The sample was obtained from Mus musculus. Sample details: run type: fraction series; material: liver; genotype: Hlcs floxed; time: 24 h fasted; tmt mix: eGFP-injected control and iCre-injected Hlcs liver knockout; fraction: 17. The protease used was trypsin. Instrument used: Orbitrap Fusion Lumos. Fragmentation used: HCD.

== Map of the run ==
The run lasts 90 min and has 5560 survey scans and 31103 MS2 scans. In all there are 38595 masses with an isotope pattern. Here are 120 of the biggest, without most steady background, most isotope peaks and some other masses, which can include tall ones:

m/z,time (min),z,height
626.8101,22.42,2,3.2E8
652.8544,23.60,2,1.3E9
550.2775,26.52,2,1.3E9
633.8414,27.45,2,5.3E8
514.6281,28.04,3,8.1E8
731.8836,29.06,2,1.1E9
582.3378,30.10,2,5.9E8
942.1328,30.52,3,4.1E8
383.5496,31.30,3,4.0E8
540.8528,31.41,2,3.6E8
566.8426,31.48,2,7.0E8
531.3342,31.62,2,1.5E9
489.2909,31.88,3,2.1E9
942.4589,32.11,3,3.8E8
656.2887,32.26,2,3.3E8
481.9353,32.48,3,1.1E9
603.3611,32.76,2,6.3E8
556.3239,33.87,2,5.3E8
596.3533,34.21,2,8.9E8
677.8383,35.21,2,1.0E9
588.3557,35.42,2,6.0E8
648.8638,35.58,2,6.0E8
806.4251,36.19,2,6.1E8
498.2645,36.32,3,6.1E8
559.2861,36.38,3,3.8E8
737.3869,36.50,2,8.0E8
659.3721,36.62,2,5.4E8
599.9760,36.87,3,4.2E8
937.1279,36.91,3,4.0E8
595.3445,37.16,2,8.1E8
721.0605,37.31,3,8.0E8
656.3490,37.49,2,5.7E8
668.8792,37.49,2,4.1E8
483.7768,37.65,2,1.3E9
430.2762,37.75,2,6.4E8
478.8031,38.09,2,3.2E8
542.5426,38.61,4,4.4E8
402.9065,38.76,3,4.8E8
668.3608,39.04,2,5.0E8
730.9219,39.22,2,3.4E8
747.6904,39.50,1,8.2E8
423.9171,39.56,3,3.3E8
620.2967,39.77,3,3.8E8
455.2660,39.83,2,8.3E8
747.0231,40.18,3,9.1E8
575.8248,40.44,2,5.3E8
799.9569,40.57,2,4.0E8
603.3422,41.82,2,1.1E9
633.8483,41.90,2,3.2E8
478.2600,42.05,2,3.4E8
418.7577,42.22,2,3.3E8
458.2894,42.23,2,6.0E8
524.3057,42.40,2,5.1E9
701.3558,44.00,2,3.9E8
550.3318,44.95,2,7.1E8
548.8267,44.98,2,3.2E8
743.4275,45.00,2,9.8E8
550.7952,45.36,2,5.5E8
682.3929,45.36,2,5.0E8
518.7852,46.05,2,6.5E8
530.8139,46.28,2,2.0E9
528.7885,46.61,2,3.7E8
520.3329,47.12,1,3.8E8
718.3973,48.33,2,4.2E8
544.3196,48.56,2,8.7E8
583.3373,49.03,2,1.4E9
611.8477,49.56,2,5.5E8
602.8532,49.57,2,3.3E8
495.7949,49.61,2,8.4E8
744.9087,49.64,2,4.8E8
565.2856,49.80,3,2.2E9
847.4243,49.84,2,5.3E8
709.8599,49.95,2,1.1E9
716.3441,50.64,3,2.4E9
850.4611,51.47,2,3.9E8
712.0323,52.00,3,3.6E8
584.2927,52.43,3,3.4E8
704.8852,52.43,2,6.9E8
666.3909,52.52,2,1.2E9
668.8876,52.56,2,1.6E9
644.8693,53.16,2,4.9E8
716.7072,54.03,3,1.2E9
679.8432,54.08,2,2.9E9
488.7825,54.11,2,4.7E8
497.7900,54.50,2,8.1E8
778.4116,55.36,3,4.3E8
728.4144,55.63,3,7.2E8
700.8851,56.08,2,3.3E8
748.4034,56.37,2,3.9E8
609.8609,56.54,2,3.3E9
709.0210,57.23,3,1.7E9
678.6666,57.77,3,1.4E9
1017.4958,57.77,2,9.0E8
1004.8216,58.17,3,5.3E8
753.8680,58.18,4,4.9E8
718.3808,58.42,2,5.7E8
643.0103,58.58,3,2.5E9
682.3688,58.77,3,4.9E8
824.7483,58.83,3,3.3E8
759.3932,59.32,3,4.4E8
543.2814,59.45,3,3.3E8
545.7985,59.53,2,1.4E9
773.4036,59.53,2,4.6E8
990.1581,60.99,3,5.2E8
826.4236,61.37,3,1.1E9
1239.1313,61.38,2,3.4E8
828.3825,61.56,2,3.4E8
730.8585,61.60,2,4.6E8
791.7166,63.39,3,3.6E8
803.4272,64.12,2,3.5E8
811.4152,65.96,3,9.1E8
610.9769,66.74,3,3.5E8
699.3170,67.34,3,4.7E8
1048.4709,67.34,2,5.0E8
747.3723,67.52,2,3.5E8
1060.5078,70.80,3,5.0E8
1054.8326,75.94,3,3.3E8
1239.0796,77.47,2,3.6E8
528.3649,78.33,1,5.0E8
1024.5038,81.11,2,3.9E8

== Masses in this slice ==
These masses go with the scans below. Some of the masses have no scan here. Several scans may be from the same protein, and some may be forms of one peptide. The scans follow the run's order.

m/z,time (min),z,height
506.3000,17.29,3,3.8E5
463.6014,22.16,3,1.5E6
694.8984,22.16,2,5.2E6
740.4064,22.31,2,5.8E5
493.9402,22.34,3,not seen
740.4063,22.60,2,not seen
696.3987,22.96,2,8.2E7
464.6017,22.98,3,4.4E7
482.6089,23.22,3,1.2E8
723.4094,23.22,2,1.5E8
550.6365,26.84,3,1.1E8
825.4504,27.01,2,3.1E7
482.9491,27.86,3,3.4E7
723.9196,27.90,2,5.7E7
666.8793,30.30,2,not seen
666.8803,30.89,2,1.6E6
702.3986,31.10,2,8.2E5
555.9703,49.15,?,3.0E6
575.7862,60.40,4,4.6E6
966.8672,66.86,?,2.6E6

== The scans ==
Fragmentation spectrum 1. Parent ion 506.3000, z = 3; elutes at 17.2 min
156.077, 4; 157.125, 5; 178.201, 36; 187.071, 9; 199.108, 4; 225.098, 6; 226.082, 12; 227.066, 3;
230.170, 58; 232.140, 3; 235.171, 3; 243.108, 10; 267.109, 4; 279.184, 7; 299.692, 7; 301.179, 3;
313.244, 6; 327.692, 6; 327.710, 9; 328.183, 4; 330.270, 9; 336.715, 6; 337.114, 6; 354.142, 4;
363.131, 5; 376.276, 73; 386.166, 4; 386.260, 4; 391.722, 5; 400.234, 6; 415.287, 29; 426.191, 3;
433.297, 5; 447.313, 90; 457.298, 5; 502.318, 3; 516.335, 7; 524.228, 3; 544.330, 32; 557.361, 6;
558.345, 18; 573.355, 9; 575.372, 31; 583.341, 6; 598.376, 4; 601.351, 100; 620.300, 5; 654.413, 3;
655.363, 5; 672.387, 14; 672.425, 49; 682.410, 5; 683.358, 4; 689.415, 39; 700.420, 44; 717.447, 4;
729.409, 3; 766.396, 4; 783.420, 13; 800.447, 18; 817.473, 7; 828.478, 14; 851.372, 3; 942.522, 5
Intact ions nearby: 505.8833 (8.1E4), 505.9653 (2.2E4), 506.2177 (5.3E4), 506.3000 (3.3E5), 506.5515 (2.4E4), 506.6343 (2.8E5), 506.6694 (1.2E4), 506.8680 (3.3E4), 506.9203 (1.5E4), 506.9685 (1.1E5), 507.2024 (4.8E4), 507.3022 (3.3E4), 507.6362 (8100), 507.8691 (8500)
Ion assignments: 376.276 y1, 447.313 y2, 575.372 y3, 689.415 y4, 817.473 y5, 415.287 b2, 544.330 b3, 601.351 b4, 301.179 b4 2+, 700.420 b5, 828.478 b6, 942.522 b7, 557.361 y3-H2O, 558.345 y3-NH3, 672.387 y4-NH3, 800.447 y5-NH3, 583.341 b4-H2O, 682.410 b5-H2O, 330.270 a1, 516.335 a3, 573.355 a4, 672.425 a5, 187.071 internal GE, 243.108 internal QN, 230.170 whole tag
Shortlist: {"K(+229.16)GEGVQNQAK(+229.16)": "secure"}
From: Ribosome-binding protein 1 (Rrbp1, Q99PL5)

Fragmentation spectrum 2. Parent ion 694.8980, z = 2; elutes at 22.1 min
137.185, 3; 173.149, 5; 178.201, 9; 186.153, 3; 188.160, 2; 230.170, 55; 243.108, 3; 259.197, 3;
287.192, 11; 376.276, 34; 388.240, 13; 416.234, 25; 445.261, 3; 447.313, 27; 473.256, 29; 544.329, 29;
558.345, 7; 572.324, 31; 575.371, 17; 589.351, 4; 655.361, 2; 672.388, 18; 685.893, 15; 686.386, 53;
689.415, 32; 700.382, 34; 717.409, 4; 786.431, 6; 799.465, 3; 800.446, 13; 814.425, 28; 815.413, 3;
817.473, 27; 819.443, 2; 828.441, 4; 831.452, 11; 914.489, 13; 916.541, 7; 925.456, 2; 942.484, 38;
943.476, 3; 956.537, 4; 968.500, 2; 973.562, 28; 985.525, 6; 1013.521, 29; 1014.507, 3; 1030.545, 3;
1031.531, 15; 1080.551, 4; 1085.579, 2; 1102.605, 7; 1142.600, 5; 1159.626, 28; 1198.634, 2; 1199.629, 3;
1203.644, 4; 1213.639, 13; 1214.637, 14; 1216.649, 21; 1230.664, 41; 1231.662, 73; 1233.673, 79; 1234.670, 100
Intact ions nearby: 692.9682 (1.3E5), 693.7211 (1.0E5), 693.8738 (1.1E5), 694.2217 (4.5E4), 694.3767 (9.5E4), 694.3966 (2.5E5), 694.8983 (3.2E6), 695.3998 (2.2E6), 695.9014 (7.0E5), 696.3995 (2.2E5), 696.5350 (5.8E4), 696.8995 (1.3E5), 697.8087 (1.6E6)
Against scan 1, this peptide measures about 128.10 Da lighter. The peaks in common include scan 1's y1, y2, y3, y4 and y5. Moved by the same mass: that scan's b2 to 287.192 (b1 here), b3 to 416.234 (b2 here), b4 to 473.256 (b3 here), b5 to 572.324 (b4 here), b6 to 700.382 (b5 here).
Ion assignments: 376.276 y1, 447.313 y2, 575.371 y3, 689.415 y4, 817.473 y5, 916.541 y6, 973.562 y7, 1102.605 y8, 287.192 b1, 416.234 b2, 473.256 b3, 572.324 b4, 700.382 b5, 814.425 b6, 942.484 b7, 1013.521 b8, 558.345 y3-NH3, 672.388 y4-NH3, 800.446 y5-NH3, 956.537 y7-NH3, 1085.579 y8-NH3, 925.456 b7-NH3, 259.197 a1, 388.240 a2, 445.261 a3, 544.329 a4, 786.431 a6, 914.489 a7, 985.525 a8, 685.893 p-H2O 2+, 686.386 p-NH3 2+, 243.108 internal QN, 230.170 whole tag
Shortlist: {"(+229.16)-GEGVQNQAK(+229.16)": "secure"}
From: Ribosome-binding protein 1 (Rrbp1, Q99PL5)

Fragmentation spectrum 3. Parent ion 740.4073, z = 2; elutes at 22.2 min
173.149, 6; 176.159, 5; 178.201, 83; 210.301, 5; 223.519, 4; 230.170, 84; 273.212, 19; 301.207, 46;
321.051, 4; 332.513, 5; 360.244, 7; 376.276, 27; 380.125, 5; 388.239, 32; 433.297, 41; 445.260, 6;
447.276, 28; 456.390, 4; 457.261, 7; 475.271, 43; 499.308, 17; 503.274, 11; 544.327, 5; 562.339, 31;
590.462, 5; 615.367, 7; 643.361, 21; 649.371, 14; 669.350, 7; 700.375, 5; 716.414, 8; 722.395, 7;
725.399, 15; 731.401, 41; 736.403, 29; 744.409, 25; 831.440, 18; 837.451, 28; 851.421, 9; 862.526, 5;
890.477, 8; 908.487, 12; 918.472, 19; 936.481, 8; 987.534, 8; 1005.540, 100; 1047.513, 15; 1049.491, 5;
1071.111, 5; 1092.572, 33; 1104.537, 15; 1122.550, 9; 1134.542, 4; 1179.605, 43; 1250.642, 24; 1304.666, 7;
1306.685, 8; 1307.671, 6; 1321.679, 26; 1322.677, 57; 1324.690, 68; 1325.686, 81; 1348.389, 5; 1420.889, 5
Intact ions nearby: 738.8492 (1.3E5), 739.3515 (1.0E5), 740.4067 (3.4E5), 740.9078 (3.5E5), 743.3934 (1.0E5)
Ion assignments: 376.276 y1, 433.297 y2, 562.339 y3, 649.371 y4, 736.403 y5, 837.451 y6, 908.487 y7, 1005.540 y8, 503.274 y8 2+, 1092.572 y9, 1179.605 y10, 301.207 b1, 388.239 b2, 475.271 b3, 643.361 b5, 744.409 b6, 831.440 b7, 918.472 b8, 1047.513 b9, 1104.537 b10, 544.327 y3-H2O, 890.477 y7-H2O, 987.534 y8-H2O, 457.261 b3-H2O, 273.212 a1, 360.244 a2, 447.276 a3, 615.367 a5, 716.414 a6, 731.401 p-H2O 2+, 230.170 whole tag
Shortlist: {"(+229.16)-ASSPATSSQ(+0.98)GK(+229.16)": "secure"}
From: Ribosome-binding protein 1 (Rrbp1, Q99PL5)

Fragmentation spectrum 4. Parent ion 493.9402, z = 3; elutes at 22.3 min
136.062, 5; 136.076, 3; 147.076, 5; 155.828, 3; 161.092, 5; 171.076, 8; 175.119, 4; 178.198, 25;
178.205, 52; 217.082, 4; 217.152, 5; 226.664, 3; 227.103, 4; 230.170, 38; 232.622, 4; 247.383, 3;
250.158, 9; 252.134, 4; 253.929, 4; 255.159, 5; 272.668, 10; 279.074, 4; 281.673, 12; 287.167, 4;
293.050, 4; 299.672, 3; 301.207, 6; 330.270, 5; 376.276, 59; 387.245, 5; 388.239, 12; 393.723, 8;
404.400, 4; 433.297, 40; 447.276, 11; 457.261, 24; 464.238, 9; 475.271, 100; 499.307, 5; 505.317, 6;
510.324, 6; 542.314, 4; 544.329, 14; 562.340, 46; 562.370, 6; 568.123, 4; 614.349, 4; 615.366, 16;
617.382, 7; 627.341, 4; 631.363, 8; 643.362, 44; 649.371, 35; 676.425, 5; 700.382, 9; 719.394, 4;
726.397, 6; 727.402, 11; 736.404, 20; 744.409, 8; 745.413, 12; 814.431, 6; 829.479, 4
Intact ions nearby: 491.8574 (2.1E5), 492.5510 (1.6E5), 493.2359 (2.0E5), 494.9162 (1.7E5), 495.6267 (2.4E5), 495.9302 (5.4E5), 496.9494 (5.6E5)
The same neutral mass as scan 3, in a different charge state and at about the same time. Shared peaks include scan 3's b3, b5, b6, y1, y2, y3, y4 and y5.
Ion assignments: 376.276 y1, 433.297 y2, 217.152 y2 2+, 562.340 y3, 281.673 y3 2+, 649.371 y4, 736.404 y5, 301.207 b1, 388.239 b2, 475.271 b3, 643.362 b5, 744.409 b6, 544.329 y3-H2O, 631.363 y4-H2O, 457.261 b3-H2O, 726.397 b6-H2O, 447.276 a3, 615.366 a5, 217.082 internal SQ(+0.98), 230.170 whole tag
Shortlist: {"(+229.16)-ASSPATSSQ(+0.98)GK(+229.16)": "secure"}
From: Ribosome-binding protein 1 (Rrbp1, Q99PL5)

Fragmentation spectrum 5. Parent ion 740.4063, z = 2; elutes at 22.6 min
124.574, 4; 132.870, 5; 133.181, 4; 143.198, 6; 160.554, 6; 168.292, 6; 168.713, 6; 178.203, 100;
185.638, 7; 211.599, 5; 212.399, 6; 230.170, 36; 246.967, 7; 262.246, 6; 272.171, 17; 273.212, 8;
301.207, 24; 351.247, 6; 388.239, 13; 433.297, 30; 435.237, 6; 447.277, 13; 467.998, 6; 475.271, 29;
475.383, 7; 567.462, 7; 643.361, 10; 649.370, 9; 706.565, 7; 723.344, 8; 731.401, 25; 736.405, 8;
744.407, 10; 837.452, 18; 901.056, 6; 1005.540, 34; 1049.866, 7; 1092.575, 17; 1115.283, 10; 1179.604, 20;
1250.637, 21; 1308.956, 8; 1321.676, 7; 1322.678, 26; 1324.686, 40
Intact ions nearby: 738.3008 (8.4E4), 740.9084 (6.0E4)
The same neutral mass as scan 4, in a different charge state and at about the same time. Shared peaks include scan 4's b1, b2, b3, b5, b6, y2, y4 and y5.
Ion assignments: 433.297 y2, 649.370 y4, 736.405 y5, 837.452 y6, 1005.540 y8, 1092.575 y9, 1179.604 y10, 301.207 b1, 388.239 b2, 475.271 b3, 643.361 b5, 744.407 b6, 273.212 a1, 447.277 a3, 731.401 p-H2O 2+, 230.170 whole tag
Shortlist: {"(+229.16)-ASSPATSSQ(+0.98)GK(+229.16)": "secure"}
From: Ribosome-binding protein 1 (Rrbp1, Q99PL5)

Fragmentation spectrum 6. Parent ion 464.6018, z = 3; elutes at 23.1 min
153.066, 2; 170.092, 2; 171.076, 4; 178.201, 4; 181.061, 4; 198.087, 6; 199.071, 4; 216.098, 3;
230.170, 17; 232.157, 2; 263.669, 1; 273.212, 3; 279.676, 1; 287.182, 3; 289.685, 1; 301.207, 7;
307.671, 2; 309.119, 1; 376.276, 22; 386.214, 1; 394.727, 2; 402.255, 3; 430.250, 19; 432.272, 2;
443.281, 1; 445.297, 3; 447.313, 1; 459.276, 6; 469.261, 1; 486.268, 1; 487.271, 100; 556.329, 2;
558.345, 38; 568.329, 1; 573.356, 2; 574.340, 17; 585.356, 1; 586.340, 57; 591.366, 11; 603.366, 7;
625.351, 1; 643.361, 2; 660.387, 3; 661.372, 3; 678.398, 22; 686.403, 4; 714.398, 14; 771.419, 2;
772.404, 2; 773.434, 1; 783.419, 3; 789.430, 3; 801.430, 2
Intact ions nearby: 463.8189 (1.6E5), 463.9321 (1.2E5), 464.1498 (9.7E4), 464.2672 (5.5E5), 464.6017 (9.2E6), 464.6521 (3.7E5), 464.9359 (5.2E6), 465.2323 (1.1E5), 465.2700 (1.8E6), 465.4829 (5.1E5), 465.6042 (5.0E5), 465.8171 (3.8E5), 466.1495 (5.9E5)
Ion assignments: 376.276 y1, 232.157 y2 2+, 591.366 y3, 678.398 y4, 301.207 b1, 430.250 b2, 487.271 b3, 586.340 b4, 714.398 b5, 801.430 b6, 445.297 y2-H2O, 573.356 y3-H2O, 574.340 y3-NH3, 287.182 y3-H2O 2+, 660.387 y4-H2O, 661.372 y4-NH3, 789.430 y5-NH3, 394.727 y5-H2O 2+, 469.261 b3-H2O, 568.329 b4-H2O, 783.419 b6-H2O, 273.212 a1, 402.255 a2, 459.276 a3, 558.345 a4, 686.403 a5, 773.434 a6, 198.087 internal QS-H2O, 216.098 internal QS, 230.170 whole tag
Shortlist: {"(+229.16)-AEGVQSQSK(+229.16)": "secure"}
From: Ribosome-binding protein 1 (Rrbp1, Q99PL5)

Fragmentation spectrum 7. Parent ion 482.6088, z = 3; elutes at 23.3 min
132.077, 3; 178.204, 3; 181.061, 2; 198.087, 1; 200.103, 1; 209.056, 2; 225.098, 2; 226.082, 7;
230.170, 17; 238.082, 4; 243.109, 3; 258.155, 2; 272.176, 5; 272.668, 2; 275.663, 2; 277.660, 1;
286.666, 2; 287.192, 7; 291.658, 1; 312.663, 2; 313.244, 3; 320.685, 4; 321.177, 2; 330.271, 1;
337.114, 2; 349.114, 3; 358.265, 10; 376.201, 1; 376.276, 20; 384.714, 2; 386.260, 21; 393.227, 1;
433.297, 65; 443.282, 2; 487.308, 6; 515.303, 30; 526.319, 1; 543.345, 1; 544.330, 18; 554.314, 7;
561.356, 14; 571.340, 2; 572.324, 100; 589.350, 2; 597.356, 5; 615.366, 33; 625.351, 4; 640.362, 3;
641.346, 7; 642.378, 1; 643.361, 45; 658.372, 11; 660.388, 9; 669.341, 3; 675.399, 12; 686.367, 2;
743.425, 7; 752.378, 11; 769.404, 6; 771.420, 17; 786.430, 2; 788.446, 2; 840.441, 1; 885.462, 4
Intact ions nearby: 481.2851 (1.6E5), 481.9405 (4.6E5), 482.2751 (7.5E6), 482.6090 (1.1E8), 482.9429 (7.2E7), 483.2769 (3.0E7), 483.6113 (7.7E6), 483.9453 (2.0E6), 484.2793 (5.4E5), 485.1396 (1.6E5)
Ion assignments: 376.276 y1, 433.297 y2, 561.356 y3, 675.399 y4, 287.192 b1, 386.260 b2, 515.303 b3, 572.324 b4, 643.361 b5, 771.420 b6, 885.462 b7, 543.345 y3-H2O, 544.330 y3-NH3, 272.668 y3-NH3 2+, 658.372 y4-NH3, 786.430 y5-NH3, 554.314 b4-H2O, 625.351 b5-H2O, 358.265 a2, 487.308 a3, 615.366 a5, 743.425 a6, 200.103 internal AQ, 243.109 internal QN, 230.170 whole tag
Shortlist: {"(+229.16)-GVEGAQNQGK(+229.16)": "secure"}
From: Ribosome-binding protein 1 (Rrbp1, Q99PL5)

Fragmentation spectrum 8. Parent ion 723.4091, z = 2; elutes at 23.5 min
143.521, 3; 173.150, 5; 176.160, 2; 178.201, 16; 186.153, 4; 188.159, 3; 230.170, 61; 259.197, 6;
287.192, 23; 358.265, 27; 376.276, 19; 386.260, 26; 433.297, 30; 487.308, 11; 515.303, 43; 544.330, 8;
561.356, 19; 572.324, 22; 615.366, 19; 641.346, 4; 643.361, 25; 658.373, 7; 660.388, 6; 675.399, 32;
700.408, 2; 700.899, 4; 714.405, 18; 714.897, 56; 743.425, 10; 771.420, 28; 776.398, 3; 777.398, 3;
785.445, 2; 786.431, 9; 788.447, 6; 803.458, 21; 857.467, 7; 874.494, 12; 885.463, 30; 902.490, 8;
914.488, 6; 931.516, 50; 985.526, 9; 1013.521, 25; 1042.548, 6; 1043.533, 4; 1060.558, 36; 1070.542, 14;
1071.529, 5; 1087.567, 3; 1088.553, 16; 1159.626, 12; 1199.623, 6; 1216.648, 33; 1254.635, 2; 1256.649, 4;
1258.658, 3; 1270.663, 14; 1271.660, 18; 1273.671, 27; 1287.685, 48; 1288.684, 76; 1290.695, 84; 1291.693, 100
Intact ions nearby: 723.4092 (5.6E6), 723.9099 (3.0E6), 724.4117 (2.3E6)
The same neutral mass as scan 7, at another charge and at about the same time. The peaks in common include scan 7's b4, b5, b6, b7, y1, y2, y3 and y4.
Ion assignments: 376.276 y1, 433.297 y2, 561.356 y3, 675.399 y4, 803.458 y5, 874.494 y6, 931.516 y7, 1060.558 y8, 1159.626 y9, 287.192 b1, 386.260 b2, 515.303 b3, 572.324 b4, 643.361 b5, 771.420 b6, 885.463 b7, 1013.521 b8, 1070.542 b9, 544.330 y3-NH3, 658.373 y4-NH3, 786.431 y5-NH3, 857.467 y6-NH3, 914.488 y7-NH3, 1042.548 y8-H2O, 1043.533 y8-NH3, 259.197 a1, 358.265 a2, 487.308 a3, 615.366 a5, 743.425 a6, 985.526 a8, 714.405 p-H2O 2+, 714.897 p-NH3 2+, 230.170 whole tag
Shortlist: {"(+229.16)-GVEGAQNQGK(+229.16)": "secure"}
From: Ribosome-binding protein 1 (Rrbp1, Q99PL5)

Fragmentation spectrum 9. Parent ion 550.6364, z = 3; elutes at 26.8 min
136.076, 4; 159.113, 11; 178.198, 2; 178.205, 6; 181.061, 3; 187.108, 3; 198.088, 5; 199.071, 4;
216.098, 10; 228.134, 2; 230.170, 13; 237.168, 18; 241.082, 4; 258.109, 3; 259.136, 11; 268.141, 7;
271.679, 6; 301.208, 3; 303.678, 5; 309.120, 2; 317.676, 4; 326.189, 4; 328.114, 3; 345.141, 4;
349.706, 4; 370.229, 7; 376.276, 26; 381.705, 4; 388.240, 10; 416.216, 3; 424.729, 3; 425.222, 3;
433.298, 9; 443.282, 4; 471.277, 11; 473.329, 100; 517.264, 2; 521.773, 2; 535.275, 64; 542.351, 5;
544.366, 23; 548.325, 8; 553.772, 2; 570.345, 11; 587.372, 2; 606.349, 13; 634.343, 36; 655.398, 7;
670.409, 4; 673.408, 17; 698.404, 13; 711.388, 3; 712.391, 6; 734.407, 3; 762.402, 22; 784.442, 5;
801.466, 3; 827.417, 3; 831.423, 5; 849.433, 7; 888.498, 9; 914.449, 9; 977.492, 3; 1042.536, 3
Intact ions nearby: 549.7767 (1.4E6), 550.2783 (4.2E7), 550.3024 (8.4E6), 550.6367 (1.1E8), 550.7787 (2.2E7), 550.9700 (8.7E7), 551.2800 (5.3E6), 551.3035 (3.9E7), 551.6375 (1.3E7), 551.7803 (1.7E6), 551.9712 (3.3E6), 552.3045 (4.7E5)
Ion assignments: 376.276 y1, 473.329 y2, 237.168 y2 2+, 544.366 y3, 673.408 y4, 801.466 y5, 888.498 y6, 301.208 b1, 388.240 b2, 535.275 b3, 634.343 b4, 762.402 b5, 849.433 b6, 977.492 b7, 655.398 y4-H2O, 784.442 y5-NH3, 370.229 b2-H2O, 471.277 b3-CH4SO, 517.264 b3-H2O, 570.345 b4-CH4SO, 698.404 b5-CH4SO, 831.423 b6-H2O, 1042.536 b8-CH4SO, 606.349 a4, 734.407 a5, 198.088 internal QS-H2O, 216.098 internal QS, 228.134 internal VQ, 258.109 internal QE, 345.141 internal SQE, 230.170 whole tag
Shortlist: {"(+229.16)-ASM(+15.99)VQSQEAPK(+229.16)": "secure"}
From: Ribosome-binding protein 1 (Rrbp1, Q99PL5)

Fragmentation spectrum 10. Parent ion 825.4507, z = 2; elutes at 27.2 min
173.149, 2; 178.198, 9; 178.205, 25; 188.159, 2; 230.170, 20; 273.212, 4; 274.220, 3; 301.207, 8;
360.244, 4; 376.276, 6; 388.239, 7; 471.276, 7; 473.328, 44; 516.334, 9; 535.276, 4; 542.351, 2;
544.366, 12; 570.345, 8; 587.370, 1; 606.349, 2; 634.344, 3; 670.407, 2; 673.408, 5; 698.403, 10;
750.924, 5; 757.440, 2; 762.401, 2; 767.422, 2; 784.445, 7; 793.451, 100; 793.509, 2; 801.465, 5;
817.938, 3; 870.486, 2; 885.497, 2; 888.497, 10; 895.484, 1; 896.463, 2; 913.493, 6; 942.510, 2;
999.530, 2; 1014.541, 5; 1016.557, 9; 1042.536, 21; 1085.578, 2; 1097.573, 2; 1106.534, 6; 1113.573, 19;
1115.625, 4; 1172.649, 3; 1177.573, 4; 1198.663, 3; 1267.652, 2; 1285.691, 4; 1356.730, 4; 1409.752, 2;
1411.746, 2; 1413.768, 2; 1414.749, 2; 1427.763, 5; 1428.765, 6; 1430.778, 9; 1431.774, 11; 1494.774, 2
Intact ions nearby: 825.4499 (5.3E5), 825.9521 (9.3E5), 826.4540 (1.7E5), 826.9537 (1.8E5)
The same neutral mass as scan 9, at another charge and at about the same time. Shared peaks include scan 9's b4, b5, y1, y2, y3, y4, y5 and y6.
Ion assignments: 376.276 y1, 473.328 y2, 544.366 y3, 673.408 y4, 801.465 y5, 888.497 y6, 1016.557 y7, 1115.625 y8, 301.207 b1, 388.239 b2, 535.276 b3, 634.344 b4, 762.401 b5, 1106.534 b8, 1177.573 b9, 784.445 y5-NH3, 870.486 y6-H2O, 999.530 y7-NH3, 1198.663 y9-CH4SO, 1285.691 y10-CH4SO, 471.276 b3-CH4SO, 570.345 b4-CH4SO, 698.403 b5-CH4SO, 913.493 b7-CH4SO, 1042.536 b8-CH4SO, 1113.573 b9-CH4SO, 273.212 a1, 360.244 a2, 606.349 a4, 793.451 p-CH4SO 2+, 230.170 whole tag
Shortlist: {"(+229.16)-ASM(+15.99)VQSQEAPK(+229.16)": "secure"}
From: Ribosome-binding protein 1 (Rrbp1, Q99PL5)

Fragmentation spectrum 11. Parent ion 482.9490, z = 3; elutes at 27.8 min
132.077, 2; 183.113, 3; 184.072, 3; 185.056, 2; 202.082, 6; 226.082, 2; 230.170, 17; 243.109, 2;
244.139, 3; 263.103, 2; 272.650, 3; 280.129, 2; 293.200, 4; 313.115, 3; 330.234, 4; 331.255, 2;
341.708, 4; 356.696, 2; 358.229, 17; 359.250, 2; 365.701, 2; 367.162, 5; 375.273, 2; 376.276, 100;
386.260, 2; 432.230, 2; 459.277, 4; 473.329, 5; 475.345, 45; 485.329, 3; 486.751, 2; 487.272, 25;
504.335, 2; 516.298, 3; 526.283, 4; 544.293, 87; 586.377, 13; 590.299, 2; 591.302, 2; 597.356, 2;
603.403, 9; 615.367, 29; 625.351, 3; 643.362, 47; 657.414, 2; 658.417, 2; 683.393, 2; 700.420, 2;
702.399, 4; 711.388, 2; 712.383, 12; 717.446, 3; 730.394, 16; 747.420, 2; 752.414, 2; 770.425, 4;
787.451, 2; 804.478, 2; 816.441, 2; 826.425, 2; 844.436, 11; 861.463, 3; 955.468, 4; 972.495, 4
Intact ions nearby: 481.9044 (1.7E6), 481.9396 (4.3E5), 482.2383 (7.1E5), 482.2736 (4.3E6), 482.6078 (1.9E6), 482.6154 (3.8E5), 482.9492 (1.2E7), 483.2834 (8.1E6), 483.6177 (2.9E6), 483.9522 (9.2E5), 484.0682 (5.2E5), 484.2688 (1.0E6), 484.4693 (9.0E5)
Ion assignments: 376.276 y1, 475.345 y2, 603.403 y3, 717.446 y4, 804.478 y5, 358.229 b1, 487.272 b2, 544.293 b3, 643.362 b4, 730.394 b5, 844.436 b6, 972.495 b7, 359.250 y1-NH3, 586.377 y3-NH3, 700.420 y4-NH3, 787.451 y5-NH3, 526.283 b3-H2O, 625.351 b4-H2O, 712.383 b5-H2O, 826.425 b6-H2O, 955.468 b7-NH3, 330.234 a1, 459.277 a2, 516.298 a3, 615.367 a4, 702.399 a5, 816.441 a6, 184.072 internal SN-H2O, 202.082 internal SN, 243.109 internal NQ, 230.170 whole tag
Shortlist: {"(+229.16)-QEGVSNQVK(+229.16)": "secure"}
From: Ribosome-binding protein 1 (Rrbp1, Q99PL5)

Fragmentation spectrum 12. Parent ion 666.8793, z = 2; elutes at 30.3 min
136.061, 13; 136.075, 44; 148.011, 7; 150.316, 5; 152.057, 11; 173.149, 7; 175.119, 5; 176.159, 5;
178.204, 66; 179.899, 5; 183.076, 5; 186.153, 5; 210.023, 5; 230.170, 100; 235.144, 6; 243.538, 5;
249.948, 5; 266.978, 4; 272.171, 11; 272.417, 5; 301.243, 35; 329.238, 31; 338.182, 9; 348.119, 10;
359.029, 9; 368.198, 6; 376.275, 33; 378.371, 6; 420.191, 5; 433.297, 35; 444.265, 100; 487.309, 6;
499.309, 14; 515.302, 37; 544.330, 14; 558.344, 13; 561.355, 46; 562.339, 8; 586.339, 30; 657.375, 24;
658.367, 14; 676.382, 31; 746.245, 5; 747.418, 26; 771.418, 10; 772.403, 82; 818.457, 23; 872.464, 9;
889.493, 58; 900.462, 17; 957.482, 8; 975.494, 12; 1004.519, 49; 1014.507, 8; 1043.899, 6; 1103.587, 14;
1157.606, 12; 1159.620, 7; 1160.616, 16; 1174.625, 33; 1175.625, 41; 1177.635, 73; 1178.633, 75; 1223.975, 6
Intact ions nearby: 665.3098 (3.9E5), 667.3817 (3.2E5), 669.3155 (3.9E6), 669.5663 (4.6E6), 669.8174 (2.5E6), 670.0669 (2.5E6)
Ion assignments: 376.275 y1, 433.297 y2, 561.355 y3, 676.382 y4, 747.418 y5, 818.457 y6, 889.493 y7, 1004.519 y8, 329.238 b1, 444.265 b2, 515.302 b3, 586.339 b4, 657.375 b5, 772.403 b6, 900.462 b7, 957.482 b8, 544.330 y3-NH3, 872.464 y7-NH3, 301.243 a1, 487.309 a3, 558.344 a4, 658.367 p-NH3 2+, 230.170 whole tag
Shortlist: {"(+229.16)-VDAAAN(+0.98)QGK(+229.16)": "secure"}
From: Ribosome-binding protein 1 (Rrbp1, Q99PL5)

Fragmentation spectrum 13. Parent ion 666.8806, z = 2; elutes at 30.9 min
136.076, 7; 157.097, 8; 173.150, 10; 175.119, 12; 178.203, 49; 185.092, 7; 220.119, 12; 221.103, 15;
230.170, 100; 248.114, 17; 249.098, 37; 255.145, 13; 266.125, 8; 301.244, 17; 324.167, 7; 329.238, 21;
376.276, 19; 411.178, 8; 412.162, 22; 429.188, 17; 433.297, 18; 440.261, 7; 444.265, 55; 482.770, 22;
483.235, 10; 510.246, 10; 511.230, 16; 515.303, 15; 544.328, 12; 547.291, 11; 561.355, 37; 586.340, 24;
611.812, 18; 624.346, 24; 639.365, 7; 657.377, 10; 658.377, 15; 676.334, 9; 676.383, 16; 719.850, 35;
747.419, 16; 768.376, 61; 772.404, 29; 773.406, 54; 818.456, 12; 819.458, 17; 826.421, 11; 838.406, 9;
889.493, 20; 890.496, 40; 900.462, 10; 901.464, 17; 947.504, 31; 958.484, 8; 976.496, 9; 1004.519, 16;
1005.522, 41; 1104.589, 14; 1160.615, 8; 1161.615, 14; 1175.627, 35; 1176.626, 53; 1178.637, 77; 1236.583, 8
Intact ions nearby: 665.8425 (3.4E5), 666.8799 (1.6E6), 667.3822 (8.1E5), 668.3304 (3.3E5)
The same precursor as scan 12. Shared peaks include that scan's y1, y2, y3, y4, y5, y6, y7 and y8.
Ion assignments: 376.276 y1, 433.297 y2, 561.355 y3, 676.383 y4, 747.419 y5, 818.456 y6, 889.493 y7, 1004.519 y8, 329.238 b1, 444.265 b2, 515.303 b3, 586.340 b4, 657.377 b5, 772.404 b6, 900.462 b7, 544.328 y3-NH3, 658.377 y4-H2O, 639.365 b5-H2O, 301.244 a1, 230.170 whole tag
Shortlist: {"(+229.16)-VDAAAN(+0.98)QGK(+229.16)": "secure"}
From: Ribosome-binding protein 1 (Rrbp1, Q99PL5)

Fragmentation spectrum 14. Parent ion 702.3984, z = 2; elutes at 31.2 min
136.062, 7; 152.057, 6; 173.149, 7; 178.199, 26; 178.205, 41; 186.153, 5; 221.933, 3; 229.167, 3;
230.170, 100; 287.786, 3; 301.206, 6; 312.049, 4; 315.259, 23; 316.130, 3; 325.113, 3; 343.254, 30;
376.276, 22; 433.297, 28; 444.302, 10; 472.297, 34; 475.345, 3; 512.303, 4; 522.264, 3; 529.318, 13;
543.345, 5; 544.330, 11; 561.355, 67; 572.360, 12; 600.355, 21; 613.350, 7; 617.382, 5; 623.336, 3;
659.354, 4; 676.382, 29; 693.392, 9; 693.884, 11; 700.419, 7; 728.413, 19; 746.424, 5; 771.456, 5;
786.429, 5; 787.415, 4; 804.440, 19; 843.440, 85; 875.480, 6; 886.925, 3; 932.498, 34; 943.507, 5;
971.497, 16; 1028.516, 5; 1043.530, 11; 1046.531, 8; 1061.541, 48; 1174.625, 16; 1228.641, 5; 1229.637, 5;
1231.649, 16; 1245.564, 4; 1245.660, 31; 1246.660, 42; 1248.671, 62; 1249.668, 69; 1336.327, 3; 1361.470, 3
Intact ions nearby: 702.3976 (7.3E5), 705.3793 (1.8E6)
Ion assignments: 376.276 y1, 433.297 y2, 561.355 y3, 676.382 y4, 804.440 y5, 875.480 y6, 932.498 y7, 1061.541 y8, 343.254 b1, 472.297 b2, 529.318 b3, 600.355 b4, 728.413 b5, 843.440 b6, 971.497 b7, 1028.516 b8, 543.345 y3-H2O, 544.330 y3-NH3, 659.354 y4-NH3, 787.415 y5-NH3, 1043.530 y8-H2O, 522.264 y8-H2O 2+, 315.259 a1, 444.302 a2, 572.360 a4, 700.419 a5, 943.507 a7, 693.392 p-H2O 2+, 693.884 p-NH3 2+, 230.170 whole tag
Shortlist: {"(+229.16)-IEGAQN(+0.98)QGK(+229.16)": "secure"}
From: Ribosome-binding protein 1 (Rrbp1, Q99PL5)

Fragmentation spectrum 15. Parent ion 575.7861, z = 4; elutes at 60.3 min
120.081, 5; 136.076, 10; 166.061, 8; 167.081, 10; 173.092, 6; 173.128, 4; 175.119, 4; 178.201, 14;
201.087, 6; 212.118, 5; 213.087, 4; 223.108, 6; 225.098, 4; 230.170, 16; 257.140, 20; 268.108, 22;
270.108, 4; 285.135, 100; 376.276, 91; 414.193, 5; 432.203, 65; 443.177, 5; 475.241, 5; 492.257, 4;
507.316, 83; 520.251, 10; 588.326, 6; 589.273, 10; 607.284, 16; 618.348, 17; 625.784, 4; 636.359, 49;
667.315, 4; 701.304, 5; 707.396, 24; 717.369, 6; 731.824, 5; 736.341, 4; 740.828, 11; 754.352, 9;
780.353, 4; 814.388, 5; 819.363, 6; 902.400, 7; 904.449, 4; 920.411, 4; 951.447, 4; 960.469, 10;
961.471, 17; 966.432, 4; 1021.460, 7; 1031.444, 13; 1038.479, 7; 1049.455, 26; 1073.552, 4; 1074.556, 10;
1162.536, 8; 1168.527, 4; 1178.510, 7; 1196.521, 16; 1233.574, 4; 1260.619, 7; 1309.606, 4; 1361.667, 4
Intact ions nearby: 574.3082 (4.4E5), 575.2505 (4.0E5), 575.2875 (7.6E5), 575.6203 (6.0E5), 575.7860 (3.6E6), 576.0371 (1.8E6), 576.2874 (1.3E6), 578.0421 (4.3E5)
Ion assignments: 376.276 y1, 507.316 y2, 636.359 y3, 707.396 y4, 285.135 b2, 432.203 b3, 701.304 b6, 814.388 b7, 951.447 b8, 1038.479 b9, 625.784 b11 2+, 740.828 b13 2+, 618.348 y3-H2O, 414.193 b3-H2O, 731.824 b13-H2O 2+, 257.140 a2, 173.092 internal AE-CO, 201.087 internal AE, 213.087 internal PD, 225.098 internal HS, 270.108 internal PGD, 443.177 internal PDTE, 520.251 internal PGDIH, 607.284 internal PGDIHS, 120.081 F immonium, 230.170 whole tag
Shortlist: {"FHFPGDIHSPDTELAEMK(+229.16)": "secure"}
From: Solute carrier organic anion transporter family member 1A1 (Slco1a1, Q9QXZ6)

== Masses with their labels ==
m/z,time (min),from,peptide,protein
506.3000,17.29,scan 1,K(+229.16)GEGVQNQAK(+229.16),Rrbp1
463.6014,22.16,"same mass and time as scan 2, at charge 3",(+229.16)-GEGVQNQAK(+229.16),Rrbp1
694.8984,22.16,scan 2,(+229.16)-GEGVQNQAK(+229.16),Rrbp1
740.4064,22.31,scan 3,(+229.16)-ASSPATSSQ(+0.98)GK(+229.16),Rrbp1
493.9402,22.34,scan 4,(+229.16)-ASSPATSSQ(+0.98)GK(+229.16),Rrbp1
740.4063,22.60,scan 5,(+229.16)-ASSPATSSQ(+0.98)GK(+229.16),Rrbp1
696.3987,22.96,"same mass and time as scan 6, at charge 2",(+229.16)-AEGVQSQSK(+229.16),Rrbp1
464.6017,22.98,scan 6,(+229.16)-AEGVQSQSK(+229.16),Rrbp1
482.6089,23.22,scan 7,(+229.16)-GVEGAQNQGK(+229.16),Rrbp1
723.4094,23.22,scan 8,(+229.16)-GVEGAQNQGK(+229.16),Rrbp1
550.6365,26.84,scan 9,(+229.16)-ASM(+15.99)VQSQEAPK(+229.16),Rrbp1
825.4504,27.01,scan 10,(+229.16)-ASM(+15.99)VQSQEAPK(+229.16),Rrbp1
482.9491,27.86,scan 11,(+229.16)-QEGVSNQVK(+229.16),Rrbp1
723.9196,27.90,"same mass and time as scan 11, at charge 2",(+229.16)-QEGVSNQVK(+229.16),Rrbp1
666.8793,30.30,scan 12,(+229.16)-VDAAAN(+0.98)QGK(+229.16),Rrbp1
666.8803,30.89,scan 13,(+229.16)-VDAAAN(+0.98)QGK(+229.16),Rrbp1
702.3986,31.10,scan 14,(+229.16)-IEGAQN(+0.98)QGK(+229.16),Rrbp1
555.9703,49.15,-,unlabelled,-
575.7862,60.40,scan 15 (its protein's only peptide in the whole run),FHFPGDIHSPDTELAEMK(+229.16),Slco1a1 (rests on one peptide)
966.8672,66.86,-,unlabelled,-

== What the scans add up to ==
- Scans 1, 2, 3, 4, 5, 6, 7, 8, 9, 10, 11, 12, 13 and 14: 9 peptides of Ribosome-binding protein 1 (Rrbp1, Q99PL5). These scans cover residues 189-199, 370-379, 381-390, 432-440, 703-711, 753-761, 793-801 and 813-823 of its 1605 residues.